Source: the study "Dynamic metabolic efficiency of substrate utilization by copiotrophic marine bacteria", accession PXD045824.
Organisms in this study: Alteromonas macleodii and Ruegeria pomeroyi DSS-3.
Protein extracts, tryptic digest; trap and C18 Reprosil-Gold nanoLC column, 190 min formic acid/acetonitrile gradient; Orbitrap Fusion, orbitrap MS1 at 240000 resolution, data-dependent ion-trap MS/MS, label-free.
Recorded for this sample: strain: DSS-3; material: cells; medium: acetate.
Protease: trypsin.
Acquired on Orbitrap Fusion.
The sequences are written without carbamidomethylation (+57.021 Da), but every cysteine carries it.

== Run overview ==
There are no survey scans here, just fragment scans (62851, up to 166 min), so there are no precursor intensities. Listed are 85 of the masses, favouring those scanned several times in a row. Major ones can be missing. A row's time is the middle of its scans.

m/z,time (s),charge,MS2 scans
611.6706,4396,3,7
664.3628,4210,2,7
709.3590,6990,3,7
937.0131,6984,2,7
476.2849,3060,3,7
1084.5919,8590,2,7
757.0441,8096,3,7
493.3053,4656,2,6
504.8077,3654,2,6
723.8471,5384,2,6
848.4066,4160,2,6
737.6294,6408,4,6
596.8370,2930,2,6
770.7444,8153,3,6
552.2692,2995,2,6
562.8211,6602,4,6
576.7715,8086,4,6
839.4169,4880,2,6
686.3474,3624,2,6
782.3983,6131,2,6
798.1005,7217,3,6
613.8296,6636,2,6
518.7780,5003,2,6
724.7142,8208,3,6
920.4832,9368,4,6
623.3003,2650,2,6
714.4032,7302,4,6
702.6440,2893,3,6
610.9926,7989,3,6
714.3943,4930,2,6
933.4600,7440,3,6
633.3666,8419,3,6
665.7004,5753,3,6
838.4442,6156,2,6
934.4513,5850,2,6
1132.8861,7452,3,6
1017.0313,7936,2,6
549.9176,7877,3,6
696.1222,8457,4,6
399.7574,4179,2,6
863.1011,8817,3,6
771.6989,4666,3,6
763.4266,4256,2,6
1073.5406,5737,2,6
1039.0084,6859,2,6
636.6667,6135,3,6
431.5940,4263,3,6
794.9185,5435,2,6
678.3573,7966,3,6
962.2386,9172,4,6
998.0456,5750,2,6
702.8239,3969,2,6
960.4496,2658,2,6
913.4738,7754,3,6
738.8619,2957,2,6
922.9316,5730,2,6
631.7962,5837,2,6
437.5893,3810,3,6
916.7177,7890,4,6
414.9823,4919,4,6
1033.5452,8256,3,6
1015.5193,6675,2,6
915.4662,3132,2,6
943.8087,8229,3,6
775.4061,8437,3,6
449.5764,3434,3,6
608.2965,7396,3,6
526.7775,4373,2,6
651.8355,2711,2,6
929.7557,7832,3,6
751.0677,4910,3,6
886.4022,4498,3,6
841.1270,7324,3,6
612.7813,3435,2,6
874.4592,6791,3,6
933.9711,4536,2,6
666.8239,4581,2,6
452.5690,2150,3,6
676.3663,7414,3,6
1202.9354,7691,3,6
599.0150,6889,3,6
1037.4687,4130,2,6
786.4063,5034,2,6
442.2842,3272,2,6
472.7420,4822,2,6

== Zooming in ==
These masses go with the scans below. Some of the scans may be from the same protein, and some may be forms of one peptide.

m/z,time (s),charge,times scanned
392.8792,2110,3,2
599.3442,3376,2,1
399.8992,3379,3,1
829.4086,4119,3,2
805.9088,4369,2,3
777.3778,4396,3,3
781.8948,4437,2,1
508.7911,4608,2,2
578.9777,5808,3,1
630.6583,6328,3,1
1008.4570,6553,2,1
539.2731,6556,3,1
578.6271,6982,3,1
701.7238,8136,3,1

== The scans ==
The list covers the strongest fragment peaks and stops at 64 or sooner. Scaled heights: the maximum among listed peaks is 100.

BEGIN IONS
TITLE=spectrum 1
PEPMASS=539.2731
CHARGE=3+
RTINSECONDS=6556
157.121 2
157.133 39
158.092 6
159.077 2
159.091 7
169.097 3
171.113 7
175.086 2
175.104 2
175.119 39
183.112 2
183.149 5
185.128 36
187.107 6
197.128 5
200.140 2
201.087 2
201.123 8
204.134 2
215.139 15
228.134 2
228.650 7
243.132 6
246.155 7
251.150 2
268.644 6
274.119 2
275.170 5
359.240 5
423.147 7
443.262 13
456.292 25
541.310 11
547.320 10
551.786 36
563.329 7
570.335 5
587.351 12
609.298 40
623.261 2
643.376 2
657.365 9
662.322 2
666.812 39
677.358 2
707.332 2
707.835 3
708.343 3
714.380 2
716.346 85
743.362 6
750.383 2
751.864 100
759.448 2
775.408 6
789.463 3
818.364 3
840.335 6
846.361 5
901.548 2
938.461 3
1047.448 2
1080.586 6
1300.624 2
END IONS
Interpretation: no reliable match

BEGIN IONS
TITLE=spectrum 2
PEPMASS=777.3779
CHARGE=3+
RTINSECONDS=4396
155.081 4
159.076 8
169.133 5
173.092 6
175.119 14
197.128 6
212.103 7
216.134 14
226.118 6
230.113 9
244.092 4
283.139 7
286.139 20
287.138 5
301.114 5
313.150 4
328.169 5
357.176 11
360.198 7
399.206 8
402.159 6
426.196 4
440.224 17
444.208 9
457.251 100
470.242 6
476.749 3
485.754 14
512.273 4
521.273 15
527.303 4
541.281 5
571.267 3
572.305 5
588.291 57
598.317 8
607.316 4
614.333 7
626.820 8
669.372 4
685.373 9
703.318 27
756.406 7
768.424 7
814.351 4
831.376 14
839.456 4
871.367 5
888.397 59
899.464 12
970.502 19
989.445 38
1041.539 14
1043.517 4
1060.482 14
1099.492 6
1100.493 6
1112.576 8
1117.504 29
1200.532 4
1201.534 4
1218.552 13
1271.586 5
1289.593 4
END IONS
Interpretation: GDLASKPVMAAATGATGQDMPGQR
Reliability: secure
Source protein: Sarcosine oxidase, gamma subunit family (SPO2344, Q5LQY8)
Labelled peaks: 175.119 (y1) | 360.198 (y3) | 457.251 (y4) | 588.291 (y5) | 703.318 (y6) | 831.376 (y7) | 888.397 (y8) | 989.445 (y9) | 1060.482 (y10) | 1117.504 (y11) | 1218.552 (y12) | 1289.593 (y13) | 286.139 (b3) | 357.176 (b4) | 444.208 (b5) | 572.305 (b6) | 768.424 (b8) | 899.464 (b9) | 970.502 (b10) | 485.754 (b10(2+)) | 1041.539 (b11) | 521.273 (b11(2+)) | 1112.576 (b12) | 607.316 (b13(2+)) | 440.224 (y4-17) | 571.267 (y5-17) | 814.351 (y7-17) | 871.367 (y8-17) | 1099.492 (y11-18) | 1200.532 (y12-18) | 1201.534 (y12-17) | 1271.586 (y13-18) | 426.196 (b5-18) | 476.749 (b10-18(2+)) | 626.820 (b14-18(2+)) | 155.081 (internal PG) | 159.076 (internal AS) | 169.133 (internal PV-28) | 173.092 (internal AT) | 197.128 (internal PV) | 212.103 (internal ATG-18) | 216.134 (internal SK) | 230.113 (internal ATG) | 244.092 (internal QD) | 283.139 (internal PGQ) | 301.114 (internal GQD) | 328.169 (internal PVM) | 399.206 (internal PVMA) | 402.159 (internal TGQD) | 470.242 (internal PVMAA) | 541.281 (internal PVMAAA) | 1100.493 (y11-18+i)

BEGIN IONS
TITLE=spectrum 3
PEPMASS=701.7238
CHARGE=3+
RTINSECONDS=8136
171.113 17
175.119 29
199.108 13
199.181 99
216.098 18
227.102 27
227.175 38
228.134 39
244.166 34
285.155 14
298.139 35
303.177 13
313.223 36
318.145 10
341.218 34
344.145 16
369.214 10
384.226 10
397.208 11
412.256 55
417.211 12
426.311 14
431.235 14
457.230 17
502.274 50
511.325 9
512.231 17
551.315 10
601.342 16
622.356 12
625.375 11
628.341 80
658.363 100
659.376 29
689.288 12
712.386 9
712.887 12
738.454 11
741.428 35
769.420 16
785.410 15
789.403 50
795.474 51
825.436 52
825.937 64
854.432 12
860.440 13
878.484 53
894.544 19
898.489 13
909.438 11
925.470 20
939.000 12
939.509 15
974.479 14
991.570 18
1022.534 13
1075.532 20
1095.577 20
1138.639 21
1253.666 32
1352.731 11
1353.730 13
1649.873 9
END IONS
Interpretation: ILGGLPEAVDFLHLPNLER
Reliability: secure
Source protein: Uncharacterized protein (SPO0348, Q5LXE2)
Labelled peaks: 175.119 (y1) | 628.341 (y5) | 741.428 (y6) | 878.484 (y7) | 991.570 (y8) | 1138.639 (y9) | 1253.666 (y10) | 1352.731 (y11) | 712.386 (y12(2+)) | 1649.873 (y14) | 825.436 (y14(2+)) | 939.000 (y17(2+)) | 227.175 (b2) | 341.218 (b4) | 431.235 (y7-17(2+)) | 199.181 (a2) | 313.223 (a4) | 298.139 (internal PEA) | 397.208 (internal GLPE) | 512.231 (internal PEAVD) | 712.887 (y12(2+)+i) | 825.937 (y14(2+)+i) | 939.509 (y17(2+)+i) | 1353.730 (y11+i)
Another precursor seems to contribute: IGGGVAGDVGAALGLVGINVPAPK, 3+, precursor 701.40. Ions: 171.113 (b2) | 228.134 (b3) | 244.166 (y2) | 285.155 (b4) | 384.226 (b5) | 412.256 (y4) | 511.325 (y5) | 738.454 (y7) | 795.474 (y8) | 854.432 (b11) | 894.544 (y9) | 925.470 (b12) | 1095.577 (b14)

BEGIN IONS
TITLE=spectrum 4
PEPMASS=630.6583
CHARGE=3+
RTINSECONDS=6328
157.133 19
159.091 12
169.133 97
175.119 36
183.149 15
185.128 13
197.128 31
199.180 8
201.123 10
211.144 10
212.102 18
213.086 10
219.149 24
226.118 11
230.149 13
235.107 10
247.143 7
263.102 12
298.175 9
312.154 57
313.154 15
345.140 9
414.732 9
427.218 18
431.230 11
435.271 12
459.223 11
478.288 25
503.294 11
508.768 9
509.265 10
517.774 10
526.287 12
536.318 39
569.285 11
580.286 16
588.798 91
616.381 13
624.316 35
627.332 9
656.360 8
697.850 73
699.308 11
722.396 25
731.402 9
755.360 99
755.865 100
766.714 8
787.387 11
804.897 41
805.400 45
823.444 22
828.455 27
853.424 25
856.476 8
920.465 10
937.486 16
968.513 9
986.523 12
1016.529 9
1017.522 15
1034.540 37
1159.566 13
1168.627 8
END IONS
Interpretation: LAPVDFAPGAFGPGDFRR
Reliability: probable
Source protein: Sarcosine oxidase, gamma subunit family (SPO2344, Q5LQY8)
Labelled peaks: 175.119 (y1) | 478.288 (y3) | 588.798 (y11(2+)) | 624.316 (y12(2+)) | 697.850 (y13(2+)) | 755.360 (y14(2+)) | 804.897 (y15(2+)) | 853.424 (y16(2+)) | 569.285 (y16(3+)) | 185.128 (b2) | 787.387 (y7-17) | 1159.566 (y11-17) | 580.286 (y11-17(2+)) | 157.133 (a2) | 212.102 (internal GPG) | 226.118 (internal APG) | 312.154 (internal PVD) | 459.223 (internal PVDF) | 755.865 (y14(2+)+i) | 805.400 (y15(2+)+i)
Another precursor seems to contribute: FVSAADITVGTPDISLAGR, 3+, precursor 630.67. Ions: 247.143 (b2) | 503.294 (y5) | 731.402 (y7) | 828.455 (y8) | 986.523 (y10)

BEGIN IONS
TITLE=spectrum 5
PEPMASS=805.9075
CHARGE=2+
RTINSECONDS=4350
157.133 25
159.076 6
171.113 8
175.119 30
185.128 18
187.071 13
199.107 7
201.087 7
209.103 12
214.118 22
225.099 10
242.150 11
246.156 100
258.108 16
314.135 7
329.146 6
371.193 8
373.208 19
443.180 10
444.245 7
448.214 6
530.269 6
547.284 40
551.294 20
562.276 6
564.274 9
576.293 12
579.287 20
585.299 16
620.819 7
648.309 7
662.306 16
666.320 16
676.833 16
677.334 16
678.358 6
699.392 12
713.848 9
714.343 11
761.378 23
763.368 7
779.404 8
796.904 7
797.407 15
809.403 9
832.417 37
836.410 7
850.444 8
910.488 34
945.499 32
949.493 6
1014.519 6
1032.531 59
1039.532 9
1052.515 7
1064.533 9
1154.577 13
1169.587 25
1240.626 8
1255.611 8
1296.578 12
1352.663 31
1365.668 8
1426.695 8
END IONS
Interpretation: ALGEAHSLAVDVSDAR
Reliability: secure
Source protein: Sarcosine oxidase, gamma subunit family (SPO2344, Q5LQY8)
Labelled peaks: 175.119 (y1) | 246.156 (y2) | 448.214 (y4) | 547.284 (y5) | 662.306 (y6) | 761.378 (y7) | 832.417 (y8) | 945.499 (y9) | 1032.531 (y10) | 1169.587 (y11) | 585.299 (y11(2+)) | 1240.626 (y12) | 620.819 (y12(2+)) | 1426.695 (y14) | 713.848 (y14(2+)) | 185.128 (b2) | 242.150 (b3) | 371.193 (b4) | 579.287 (b6) | 666.320 (b7) | 779.404 (b8) | 850.444 (b9) | 1064.533 (b11) | 1365.668 (b14) | 1014.519 (y10-18) | 576.293 (y11-18(2+)) | 648.309 (b7-18) | 157.133 (a2) | 551.294 (a6) | 796.904 (prec-18(2+)) | 159.076 (internal GE-28) | 171.113 (internal LG) | 187.071 (internal GE) | 201.087 (internal EA) | 209.103 (internal AH) | 225.099 (internal HS) | 258.108 (internal GEA)

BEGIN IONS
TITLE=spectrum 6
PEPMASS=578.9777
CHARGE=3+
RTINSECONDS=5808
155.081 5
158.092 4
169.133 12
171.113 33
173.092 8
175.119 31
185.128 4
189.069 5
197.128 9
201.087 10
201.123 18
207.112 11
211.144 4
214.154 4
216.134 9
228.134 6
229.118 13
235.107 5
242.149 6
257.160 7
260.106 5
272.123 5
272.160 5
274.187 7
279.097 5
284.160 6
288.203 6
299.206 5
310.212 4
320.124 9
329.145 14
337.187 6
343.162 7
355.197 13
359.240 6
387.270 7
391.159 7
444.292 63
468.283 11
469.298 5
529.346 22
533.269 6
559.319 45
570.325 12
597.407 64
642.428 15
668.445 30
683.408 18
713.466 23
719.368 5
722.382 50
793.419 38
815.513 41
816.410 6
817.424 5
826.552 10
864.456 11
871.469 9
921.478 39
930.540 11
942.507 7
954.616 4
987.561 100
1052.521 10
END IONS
Interpretation: SKPVSALMGAAYDGIVR
Reliability: secure
Source protein: Sarcosine oxidase, gamma subunit family (SPO2344, Q5LQY8)
Labelled peaks: 175.119 (y1) | 274.187 (y2) | 387.270 (y3) | 444.292 (y4) | 559.319 (y5) | 722.382 (y6) | 793.419 (y7) | 864.456 (y8) | 921.478 (y9) | 1052.521 (y10) | 216.134 (b2) | 570.325 (b6) | 683.408 (b7) | 871.469 (b9) | 942.507 (b10) | 158.092 (y1-17) | 257.160 (y2-17) | 260.106 (internal MGA) | 272.160 (internal SAL) | 284.160 (internal PVS) | 355.197 (internal PVSA) | 468.283 (internal PVSAL)
Another precursor seems to contribute: AEQLALGIALR, 2+, precursor 577.85. Ions: 201.087 (b2) | 288.203 (y2) | 329.145 (b3) | 359.240 (y3) | 529.346 (y5) | 642.428 (y6) | 713.466 (y7) | 826.552 (y8)

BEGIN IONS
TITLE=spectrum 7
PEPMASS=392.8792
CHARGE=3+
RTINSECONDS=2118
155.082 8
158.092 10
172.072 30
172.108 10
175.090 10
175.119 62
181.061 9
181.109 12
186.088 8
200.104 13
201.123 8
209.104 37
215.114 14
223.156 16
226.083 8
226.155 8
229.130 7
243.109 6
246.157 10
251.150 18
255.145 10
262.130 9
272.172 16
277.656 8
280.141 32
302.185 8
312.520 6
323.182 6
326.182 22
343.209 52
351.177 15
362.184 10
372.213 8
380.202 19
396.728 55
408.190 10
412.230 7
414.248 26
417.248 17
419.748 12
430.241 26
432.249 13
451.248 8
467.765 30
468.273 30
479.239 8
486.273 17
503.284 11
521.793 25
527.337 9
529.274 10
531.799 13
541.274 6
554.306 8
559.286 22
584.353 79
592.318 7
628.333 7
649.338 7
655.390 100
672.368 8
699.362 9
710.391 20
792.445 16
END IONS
Interpretation: GGGAAAHAGLAPAR
Reliability: secure
Source protein: Uncharacterized protein (SPO0348, Q5LXE2)
Labelled peaks: 175.119 (y1) | 246.157 (y2) | 343.209 (y3) | 172.108 (y3(2+)) | 414.248 (y4) | 527.337 (y5) | 584.353 (y6) | 655.390 (y7) | 792.445 (y8) | 396.728 (y8(2+)) | 432.249 (y9(2+)) | 467.765 (y10(2+)) | 503.284 (y11(2+)) | 531.799 (y12(2+)) | 172.072 (b3) | 243.109 (b4) | 158.092 (y1-17) | 229.130 (y2-17) | 326.182 (y3-17) | 215.114 (a4) | 181.109 (internal AH-28) | 186.088 (internal GGA) | 200.104 (internal GAA) | 209.104 (internal AH) | 280.141 (internal AAH) | 351.177 (internal AAAH)

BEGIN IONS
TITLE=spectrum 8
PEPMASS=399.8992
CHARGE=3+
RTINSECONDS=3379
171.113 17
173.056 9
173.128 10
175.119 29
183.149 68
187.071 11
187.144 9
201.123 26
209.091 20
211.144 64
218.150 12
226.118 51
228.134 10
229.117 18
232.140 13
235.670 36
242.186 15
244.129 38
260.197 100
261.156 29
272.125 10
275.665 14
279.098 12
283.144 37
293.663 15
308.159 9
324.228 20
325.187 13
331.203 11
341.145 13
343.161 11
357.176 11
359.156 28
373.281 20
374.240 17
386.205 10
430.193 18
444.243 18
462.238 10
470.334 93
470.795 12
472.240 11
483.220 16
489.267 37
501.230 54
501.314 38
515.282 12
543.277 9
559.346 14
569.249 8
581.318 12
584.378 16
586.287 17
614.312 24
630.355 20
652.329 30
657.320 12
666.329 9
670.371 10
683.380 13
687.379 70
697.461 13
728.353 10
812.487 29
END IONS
Interpretation: AADKDINPILK
Reliability: secure
Source protein: Inner membrane-spanning protein YciB (ispZ, Q5LTS6)
Labelled peaks: 260.197 (y2) | 373.281 (y3) | 187.144 (y3(2+)) | 470.334 (y4) | 235.670 (y4(2+)) | 584.378 (y5) | 697.461 (y6) | 812.487 (y7) | 470.795 (y8(2+)) | 386.205 (b4) | 501.230 (b5) | 614.312 (b6) | 728.353 (b7) | 242.186 (y2-18) | 483.220 (b5-18) | 324.228 (internal PIL) | 325.187 (internal INP) | 343.161 (internal DIN) | 359.156 (internal DKD) | 430.193 (internal ADKD) | 472.240 (internal DKDI)
Another precursor seems to contribute: LGEGLVGR, 2+, precursor 400.73. Ions: 171.113 (b2) | 175.119 (y1) | 232.140 (y2) | 357.176 (b4) | 501.314 (y5) | 630.355 (y6) | 687.379 (y7)

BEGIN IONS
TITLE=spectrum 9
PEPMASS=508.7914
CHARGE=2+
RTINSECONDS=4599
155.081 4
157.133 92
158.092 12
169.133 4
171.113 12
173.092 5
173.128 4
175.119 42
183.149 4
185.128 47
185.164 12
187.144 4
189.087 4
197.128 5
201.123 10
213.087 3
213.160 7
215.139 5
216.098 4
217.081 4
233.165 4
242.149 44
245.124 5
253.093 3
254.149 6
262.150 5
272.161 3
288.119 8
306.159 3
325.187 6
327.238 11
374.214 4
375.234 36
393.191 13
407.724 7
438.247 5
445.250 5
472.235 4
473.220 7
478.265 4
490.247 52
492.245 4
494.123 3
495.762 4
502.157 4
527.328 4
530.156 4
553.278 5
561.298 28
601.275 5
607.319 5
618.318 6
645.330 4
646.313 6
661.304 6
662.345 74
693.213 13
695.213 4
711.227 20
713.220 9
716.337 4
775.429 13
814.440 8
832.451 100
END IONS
Interpretation: ALGLTADLSR
Reliability: secure
Source protein: Uncharacterized protein (SPO0348, Q5LXE2)
Labelled peaks: 175.119 (y1) | 262.150 (y2) | 375.234 (y3) | 561.298 (y5) | 662.345 (y6) | 775.429 (y7) | 832.451 (y8) | 185.128 (b2) | 242.149 (b3) | 158.092 (y1-17) | 245.124 (y2-17) | 814.440 (y8-18) | 407.724 (y8-18(2+)) | 157.133 (a2) | 155.081 (internal TA-18) | 171.113 (internal LG) | 173.092 (internal TA) | 173.128 (internal LS-28) | 187.144 (internal LT-28) | 197.128 (internal LT-18) | 201.123 (internal LS) | 215.139 (internal LT) | 254.149 (internal GLT-18) | 272.161 (internal GLT) | 288.119 (internal TAD)

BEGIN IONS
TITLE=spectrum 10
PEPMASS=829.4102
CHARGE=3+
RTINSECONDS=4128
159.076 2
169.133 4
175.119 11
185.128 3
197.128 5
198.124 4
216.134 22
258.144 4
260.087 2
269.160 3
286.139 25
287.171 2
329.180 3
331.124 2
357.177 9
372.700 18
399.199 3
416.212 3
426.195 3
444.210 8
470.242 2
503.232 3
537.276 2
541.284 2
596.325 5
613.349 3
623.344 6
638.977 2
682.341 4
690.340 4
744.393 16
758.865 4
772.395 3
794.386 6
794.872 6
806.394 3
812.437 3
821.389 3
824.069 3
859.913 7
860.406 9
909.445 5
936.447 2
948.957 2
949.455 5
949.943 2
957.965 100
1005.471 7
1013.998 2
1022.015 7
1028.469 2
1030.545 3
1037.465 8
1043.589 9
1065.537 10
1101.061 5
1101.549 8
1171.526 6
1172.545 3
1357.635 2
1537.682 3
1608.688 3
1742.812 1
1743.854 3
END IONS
Relative to scan 2, this peptide measures about 156.10 Da heavier. The peaks in common include that scan's b3, b4, b5 and y1. Moved by the same mass: scan 2's y4 to 613.349 (y5 here), y5 to 744.393 (y6 here).
Interpretation: GDLASKPVMAAATGATGQDMPGQRR
Reliability: probable
Source protein: Sarcosine oxidase, gamma subunit family (SPO2344, Q5LQY8)
Labelled peaks: 175.119 (y1) | 613.349 (y5) | 744.393 (y6) | 372.700 (y6(2+)) | 758.865 (y15(2+)) | 794.386 (y16(2+)) | 859.913 (y17(2+)) | 909.445 (y18(2+)) | 957.965 (y19(2+)) | 1022.015 (y20(2+)) | 1065.537 (y21(2+)) | 1101.061 (y22(2+)) | 286.139 (b3) | 357.177 (b4) | 444.210 (b5) | 1742.812 (b19) | 596.325 (y5-17) | 1357.635 (y13-17) | 948.957 (y19-18(2+)) | 949.455 (y19-17(2+)) | 426.195 (b5-18) | 1005.471 (b22-18(2+)) | 258.144 (a3) | 329.180 (a4) | 416.212 (a5) | 159.076 (internal AS) | 169.133 (internal PV-28) | 185.128 (internal LA) | 197.128 (internal PV) | 198.124 (internal SK-18) | 216.134 (internal SK) | 269.160 (internal ASK-18) | 287.171 (internal ASK) | 470.242 (internal PVMAA) | 541.284 (internal PVMAAA)

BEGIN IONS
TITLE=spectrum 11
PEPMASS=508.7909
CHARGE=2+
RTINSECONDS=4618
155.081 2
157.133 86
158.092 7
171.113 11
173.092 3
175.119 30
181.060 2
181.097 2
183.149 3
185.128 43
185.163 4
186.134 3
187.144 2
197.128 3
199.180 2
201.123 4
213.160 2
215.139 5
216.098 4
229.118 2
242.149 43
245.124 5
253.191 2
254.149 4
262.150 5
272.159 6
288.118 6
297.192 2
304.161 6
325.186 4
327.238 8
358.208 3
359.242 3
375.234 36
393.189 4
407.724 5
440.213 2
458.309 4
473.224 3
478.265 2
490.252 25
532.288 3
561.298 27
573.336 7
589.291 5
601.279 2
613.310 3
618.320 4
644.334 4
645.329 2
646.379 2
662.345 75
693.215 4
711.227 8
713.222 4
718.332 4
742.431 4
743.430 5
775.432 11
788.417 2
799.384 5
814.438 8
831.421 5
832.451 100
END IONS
Same precursor as scan 9 and at about the same time. Recurring here: scan 9's b3, y1, y2, y3, y5, y6, y7 and y8.
Interpretation: ALGLTADLSR
Reliability: secure
Source protein: Uncharacterized protein (SPO0348, Q5LXE2)
Labelled peaks: 175.119 (y1) | 262.150 (y2) | 375.234 (y3) | 561.298 (y5) | 662.345 (y6) | 775.432 (y7) | 832.451 (y8) | 185.128 (b2) | 242.149 (b3) | 158.092 (y1-17) | 245.124 (y2-17) | 358.208 (y3-17) | 644.334 (y6-18) | 814.438 (y8-18) | 407.724 (y8-18(2+)) | 157.133 (a2) | 155.081 (internal TA-18) | 171.113 (internal LG) | 173.092 (internal TA) | 187.144 (internal LT-28) | 197.128 (internal LT-18) | 201.123 (internal LS) | 215.139 (internal LT) | 229.118 (internal DL) | 254.149 (internal GLT-18) | 272.159 (internal GLT) | 288.118 (internal TAD) | 186.134 (b2+i)

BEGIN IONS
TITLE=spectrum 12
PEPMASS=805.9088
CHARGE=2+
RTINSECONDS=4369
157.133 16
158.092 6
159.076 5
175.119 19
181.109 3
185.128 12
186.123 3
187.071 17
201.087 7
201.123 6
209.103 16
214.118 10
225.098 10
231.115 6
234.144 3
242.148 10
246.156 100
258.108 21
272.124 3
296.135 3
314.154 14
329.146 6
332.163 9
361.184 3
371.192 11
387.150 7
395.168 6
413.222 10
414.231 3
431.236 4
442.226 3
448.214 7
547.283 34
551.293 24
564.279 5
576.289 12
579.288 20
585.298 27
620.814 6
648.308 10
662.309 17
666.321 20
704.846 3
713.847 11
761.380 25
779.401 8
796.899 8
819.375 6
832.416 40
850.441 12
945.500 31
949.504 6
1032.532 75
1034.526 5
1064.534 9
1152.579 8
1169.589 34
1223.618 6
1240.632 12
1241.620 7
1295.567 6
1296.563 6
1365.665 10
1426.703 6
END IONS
Same precursor as scan 5 and at about the same time. Recurring here: that scan's y9, y10, y11, y11(2+), y12, y12(2+), y14 and y14(2+).
Interpretation: ALGEAHSLAVDVSDAR
Reliability: secure
Source protein: Sarcosine oxidase, gamma subunit family (SPO2344, Q5LQY8)
Labelled peaks: 175.119 (y1) | 246.156 (y2) | 361.184 (y3) | 448.214 (y4) | 547.283 (y5) | 662.309 (y6) | 761.380 (y7) | 832.416 (y8) | 945.500 (y9) | 1032.532 (y10) | 1169.589 (y11) | 585.298 (y11(2+)) | 1240.632 (y12) | 620.814 (y12(2+)) | 1426.703 (y14) | 713.847 (y14(2+)) | 185.128 (b2) | 242.148 (b3) | 371.192 (b4) | 442.226 (b5) | 579.288 (b6) | 666.321 (b7) | 779.401 (b8) | 850.441 (b9) | 949.504 (b10) | 1064.534 (b11) | 1365.665 (b14) | 158.092 (y1-17) | 576.289 (y11-18(2+)) | 704.846 (y14-18(2+)) | 648.308 (b7-18) | 157.133 (a2) | 551.293 (a6) | 796.899 (prec-18(2+)) | 159.076 (internal GE-28) | 181.109 (internal AH-28) | 187.071 (internal GE) | 201.087 (internal EA) | 201.123 (internal SL) | 209.103 (internal AH) | 225.098 (internal HS) | 258.108 (internal GEA) | 296.135 (internal AHS) | 395.168 (internal GEAH)

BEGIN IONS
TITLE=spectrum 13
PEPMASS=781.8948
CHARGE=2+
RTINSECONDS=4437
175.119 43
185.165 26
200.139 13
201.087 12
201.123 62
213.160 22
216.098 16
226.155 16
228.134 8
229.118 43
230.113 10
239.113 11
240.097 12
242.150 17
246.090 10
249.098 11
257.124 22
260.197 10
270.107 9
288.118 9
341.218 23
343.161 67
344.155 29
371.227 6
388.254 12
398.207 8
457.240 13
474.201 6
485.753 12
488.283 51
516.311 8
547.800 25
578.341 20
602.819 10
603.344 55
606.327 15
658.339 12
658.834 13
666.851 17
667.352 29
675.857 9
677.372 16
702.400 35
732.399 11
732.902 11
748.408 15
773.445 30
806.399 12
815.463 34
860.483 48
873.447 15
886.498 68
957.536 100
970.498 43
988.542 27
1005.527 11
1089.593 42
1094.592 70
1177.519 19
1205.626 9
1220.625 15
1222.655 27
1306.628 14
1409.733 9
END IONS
Interpretation: DLNMTQSAVSQQIK
Reliability: secure
Source protein: Transcriptional regulator, LysR family (SPO3748, Q5LM16)
Labelled peaks: 260.197 (y2) | 388.254 (y3) | 516.311 (y4) | 603.344 (y5) | 773.445 (y7) | 860.483 (y8) | 988.542 (y9) | 1089.593 (y10) | 1220.625 (y11) | 229.118 (b2) | 343.161 (b3) | 474.201 (b4) | 371.227 (y3-17) | 658.834 (y12-18(2+)) | 201.123 (a2) | 344.155 (internal SQQ) | 457.240 (internal SQQI)

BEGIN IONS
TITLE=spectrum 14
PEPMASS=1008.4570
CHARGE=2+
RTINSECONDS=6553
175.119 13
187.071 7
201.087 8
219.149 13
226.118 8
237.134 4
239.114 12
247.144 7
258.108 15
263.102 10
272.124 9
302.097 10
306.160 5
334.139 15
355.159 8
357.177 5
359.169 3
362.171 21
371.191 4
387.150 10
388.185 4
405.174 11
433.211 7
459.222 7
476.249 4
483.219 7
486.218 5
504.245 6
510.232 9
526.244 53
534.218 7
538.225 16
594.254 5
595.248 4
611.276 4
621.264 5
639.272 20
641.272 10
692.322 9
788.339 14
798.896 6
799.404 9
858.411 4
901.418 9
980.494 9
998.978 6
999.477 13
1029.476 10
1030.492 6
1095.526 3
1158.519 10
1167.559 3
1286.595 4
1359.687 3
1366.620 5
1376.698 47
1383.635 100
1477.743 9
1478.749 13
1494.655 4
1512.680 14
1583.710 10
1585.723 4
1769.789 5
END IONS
Interpretation: VFDAAEPQEQLFDGYMR
Reliability: secure
Source protein: Uncharacterized protein (SPO0348, Q5LXE2)
Labelled peaks: 175.119 (y1) | 306.160 (y2) | 526.244 (y4) | 641.272 (y5) | 788.339 (y6) | 901.418 (y7) | 1029.476 (y8) | 1158.519 (y9) | 1286.595 (y10) | 1383.635 (y11) | 692.322 (y11(2+)) | 1512.680 (y12) | 1583.710 (y13) | 1769.789 (y15) | 247.144 (b2) | 362.171 (b3) | 433.211 (b4) | 504.245 (b5) | 1366.620 (y11-17) | 1494.655 (y12-18) | 219.149 (a2) | 476.249 (a5) | 187.071 (internal DA) | 201.087 (internal AE) | 226.118 (internal PQ) | 258.108 (internal QE) | 263.102 (internal FD) | 272.124 (internal AAE) | 334.139 (internal FDA) | 355.159 (internal EPQ) | 371.191 (internal EQL) | 387.150 (internal DAAE) | 405.174 (internal FDAA) | 483.219 (internal PQEQ)
Another precursor seems to contribute: DGEVHTPLADCFLNGITR, 2+, precursor 1007.98. Ions: 302.097 (b3) | 538.225 (b5) | 639.272 (b6) | 980.494 (y8) | 1095.526 (y9) | 1376.698 (y12) | 1477.743 (y13)

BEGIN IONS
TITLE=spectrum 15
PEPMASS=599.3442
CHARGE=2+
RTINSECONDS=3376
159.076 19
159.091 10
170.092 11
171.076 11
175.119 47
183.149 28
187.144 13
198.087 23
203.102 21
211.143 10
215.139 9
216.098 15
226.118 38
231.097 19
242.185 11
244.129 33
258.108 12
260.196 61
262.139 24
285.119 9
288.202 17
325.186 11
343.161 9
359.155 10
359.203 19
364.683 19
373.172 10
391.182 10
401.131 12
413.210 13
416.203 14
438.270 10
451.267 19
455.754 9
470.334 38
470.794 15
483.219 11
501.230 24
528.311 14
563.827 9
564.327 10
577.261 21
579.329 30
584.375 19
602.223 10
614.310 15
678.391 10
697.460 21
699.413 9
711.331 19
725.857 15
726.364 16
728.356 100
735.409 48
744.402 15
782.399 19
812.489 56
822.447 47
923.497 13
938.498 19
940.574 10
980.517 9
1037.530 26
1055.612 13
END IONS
Same neutral mass as scan 8, in a different charge state and at about the same time. Recurring here: scan 8's b6, b7, y2, y4, y5, y6, y7 and y8(2+).
Interpretation: AADKDINPILK
Reliability: secure
Source protein: Inner membrane-spanning protein YciB (ispZ, Q5LTS6)
Labelled peaks: 260.196 (y2) | 470.334 (y4) | 584.375 (y5) | 697.460 (y6) | 812.489 (y7) | 940.574 (y8) | 470.794 (y8(2+)) | 1055.612 (y9) | 528.311 (y9(2+)) | 563.827 (y10(2+)) | 258.108 (b3) | 501.230 (b5) | 614.310 (b6) | 728.356 (b7) | 364.683 (b7(2+)) | 413.210 (b8(2+)) | 938.498 (b9) | 242.185 (y2-18) | 483.219 (b5-18) | 711.331 (b7-17) | 325.186 (internal INP) | 343.161 (internal DIN) | 359.155 (internal DKD) | 438.270 (internal INPI) | 564.327 (y10(2+)+i)
Another precursor seems to contribute: GTGGTSGVQYLR, 2+, precursor 598.31. Ions: 159.076 (b2) | 175.119 (y1) | 216.098 (b3) | 288.202 (y2) | 451.267 (y3) | 579.329 (y4) | 678.391 (y5) | 822.447 (y7) | 923.497 (y8) | 980.517 (y9)

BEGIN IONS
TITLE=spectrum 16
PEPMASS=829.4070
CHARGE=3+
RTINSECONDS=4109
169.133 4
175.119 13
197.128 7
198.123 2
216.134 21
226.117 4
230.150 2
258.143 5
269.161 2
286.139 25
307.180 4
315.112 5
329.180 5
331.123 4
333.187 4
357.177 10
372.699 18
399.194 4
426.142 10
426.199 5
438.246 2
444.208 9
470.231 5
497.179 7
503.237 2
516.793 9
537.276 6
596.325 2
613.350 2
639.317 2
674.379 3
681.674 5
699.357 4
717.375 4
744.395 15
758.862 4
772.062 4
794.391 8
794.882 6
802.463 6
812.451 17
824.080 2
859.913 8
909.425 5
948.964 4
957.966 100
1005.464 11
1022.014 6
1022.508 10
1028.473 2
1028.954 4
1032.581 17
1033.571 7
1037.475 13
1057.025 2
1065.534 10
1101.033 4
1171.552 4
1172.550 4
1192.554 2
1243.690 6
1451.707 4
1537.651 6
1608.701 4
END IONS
The same precursor as scan 10 and at about the same time. Shared peaks include scan 10's y6(2+), y15(2+), y16(2+), y17(2+), y18(2+), y19(2+), y20(2+) and y21(2+).
Interpretation: GDLASKPVMAAATGATGQDMPGQRR
Reliability: probable
Source protein: Sarcosine oxidase, gamma subunit family (SPO2344, Q5LQY8)
Labelled peaks: 175.119 (y1) | 613.350 (y5) | 307.180 (y5(2+)) | 744.395 (y6) | 372.699 (y6(2+)) | 758.862 (y15(2+)) | 794.391 (y16(2+)) | 859.913 (y17(2+)) | 909.425 (y18(2+)) | 957.966 (y19(2+)) | 1022.014 (y20(2+)) | 1065.534 (y21(2+)) | 1101.033 (y22(2+)) | 772.062 (y23(3+)) | 286.139 (b3) | 357.177 (b4) | 444.208 (b5) | 596.325 (y5-17) | 948.964 (y19-18(2+)) | 1057.025 (y21-17(2+)) | 426.199 (b5-18) | 1005.464 (b22-18(2+)) | 258.143 (a3) | 329.180 (a4) | 169.133 (internal PV-28) | 197.128 (internal PV) | 198.123 (internal SK-18) | 216.134 (internal SK) | 1022.508 (y20(2+)+i)

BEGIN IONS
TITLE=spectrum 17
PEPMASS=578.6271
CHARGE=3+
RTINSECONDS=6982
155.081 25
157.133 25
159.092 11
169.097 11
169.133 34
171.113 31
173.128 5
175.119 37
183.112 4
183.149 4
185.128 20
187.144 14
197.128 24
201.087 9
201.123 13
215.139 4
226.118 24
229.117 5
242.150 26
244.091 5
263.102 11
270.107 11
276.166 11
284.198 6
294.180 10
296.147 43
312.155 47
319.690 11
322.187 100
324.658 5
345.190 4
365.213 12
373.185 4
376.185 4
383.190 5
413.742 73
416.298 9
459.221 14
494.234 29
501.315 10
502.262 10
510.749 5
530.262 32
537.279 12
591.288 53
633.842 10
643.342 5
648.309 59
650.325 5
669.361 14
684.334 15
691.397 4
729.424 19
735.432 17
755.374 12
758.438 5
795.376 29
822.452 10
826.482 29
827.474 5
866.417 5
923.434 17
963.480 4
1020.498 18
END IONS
Against scan 4, this peptide measures about 156.09 Da lighter. Shared peaks include scan 4's b2 and y1. Shifted by that mass, divided by the ion's charge: scan 4's y3 to 322.187 (y2 here), y11(2+) to 510.749 (y10(2+) here).
Interpretation: LAPVDFAPGAFGPGDFR
Reliability: secure
Source protein: Sarcosine oxidase, gamma subunit family (SPO2344, Q5LQY8)
Labelled peaks: 175.119 (y1) | 322.187 (y2) | 494.234 (y4) | 591.288 (y5) | 296.147 (y5(2+)) | 648.309 (y6) | 324.658 (y6(2+)) | 795.376 (y7) | 866.417 (y8) | 923.434 (y9) | 510.749 (y10(2+)) | 185.128 (b2) | 643.342 (b6) | 157.133 (a2) | 226.118 (internal APG) | 270.107 (internal PGD) | 312.155 (internal PVD) | 373.185 (internal FAPG) | 383.190 (internal APVD) | 459.221 (internal PVDF) | 530.262 (internal PVDFA)

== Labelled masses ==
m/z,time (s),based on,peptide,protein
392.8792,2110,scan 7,GGGAAAHAGLAPAR,Uncharacterized protein (Q5LXE2)
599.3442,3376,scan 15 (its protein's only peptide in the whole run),AADKDINPILK,ispZ (rests on one peptide)
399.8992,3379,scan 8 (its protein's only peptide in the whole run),AADKDINPILK,ispZ (rests on one peptide)
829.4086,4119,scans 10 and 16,GDLASKPVMAAATGATGQDMPGQRR,"Sarcosine oxidase, gamma subunit family (Q5LQY8)"
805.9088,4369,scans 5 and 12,ALGEAHSLAVDVSDAR,"Sarcosine oxidase, gamma subunit family (Q5LQY8)"
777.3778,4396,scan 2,GDLASKPVMAAATGATGQDMPGQR,"Sarcosine oxidase, gamma subunit family (Q5LQY8)"
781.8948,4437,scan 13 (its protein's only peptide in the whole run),DLNMTQSAVSQQIK,"Transcriptional regulator, LysR family (Q5LM16) (rests on one peptide)"
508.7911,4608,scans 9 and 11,ALGLTADLSR,Uncharacterized protein (Q5LXE2)
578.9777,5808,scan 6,SKPVSALMGAAYDGIVR,"Sarcosine oxidase, gamma subunit family (Q5LQY8)"
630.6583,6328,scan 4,LAPVDFAPGAFGPGDFRR,"Sarcosine oxidase, gamma subunit family (Q5LQY8)"
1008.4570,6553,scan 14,VFDAAEPQEQLFDGYMR,Uncharacterized protein (Q5LXE2)
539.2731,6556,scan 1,unknown,-
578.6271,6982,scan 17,LAPVDFAPGAFGPGDFR,"Sarcosine oxidase, gamma subunit family (Q5LQY8)"
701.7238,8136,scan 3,ILGGLPEAVDFLHLPNLER,Uncharacterized protein (Q5LXE2)

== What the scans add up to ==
- Scans 2, 4, 5, 6, 10, 12, 16 and 17: 6 peptides of Sarcosine oxidase, gamma subunit family (SPO2344, Q5LQY8). These scans cover residues 2-18, 32-56, 92-107 and 124-141 of its 188 residues.
- Scans 3, 7, 9, 11 and 14: 4 peptides of Uncharacterized protein (SPO0348, Q5LXE2). These scans cover residues 135-170, 261-274 and 328-337 of its 374 residues.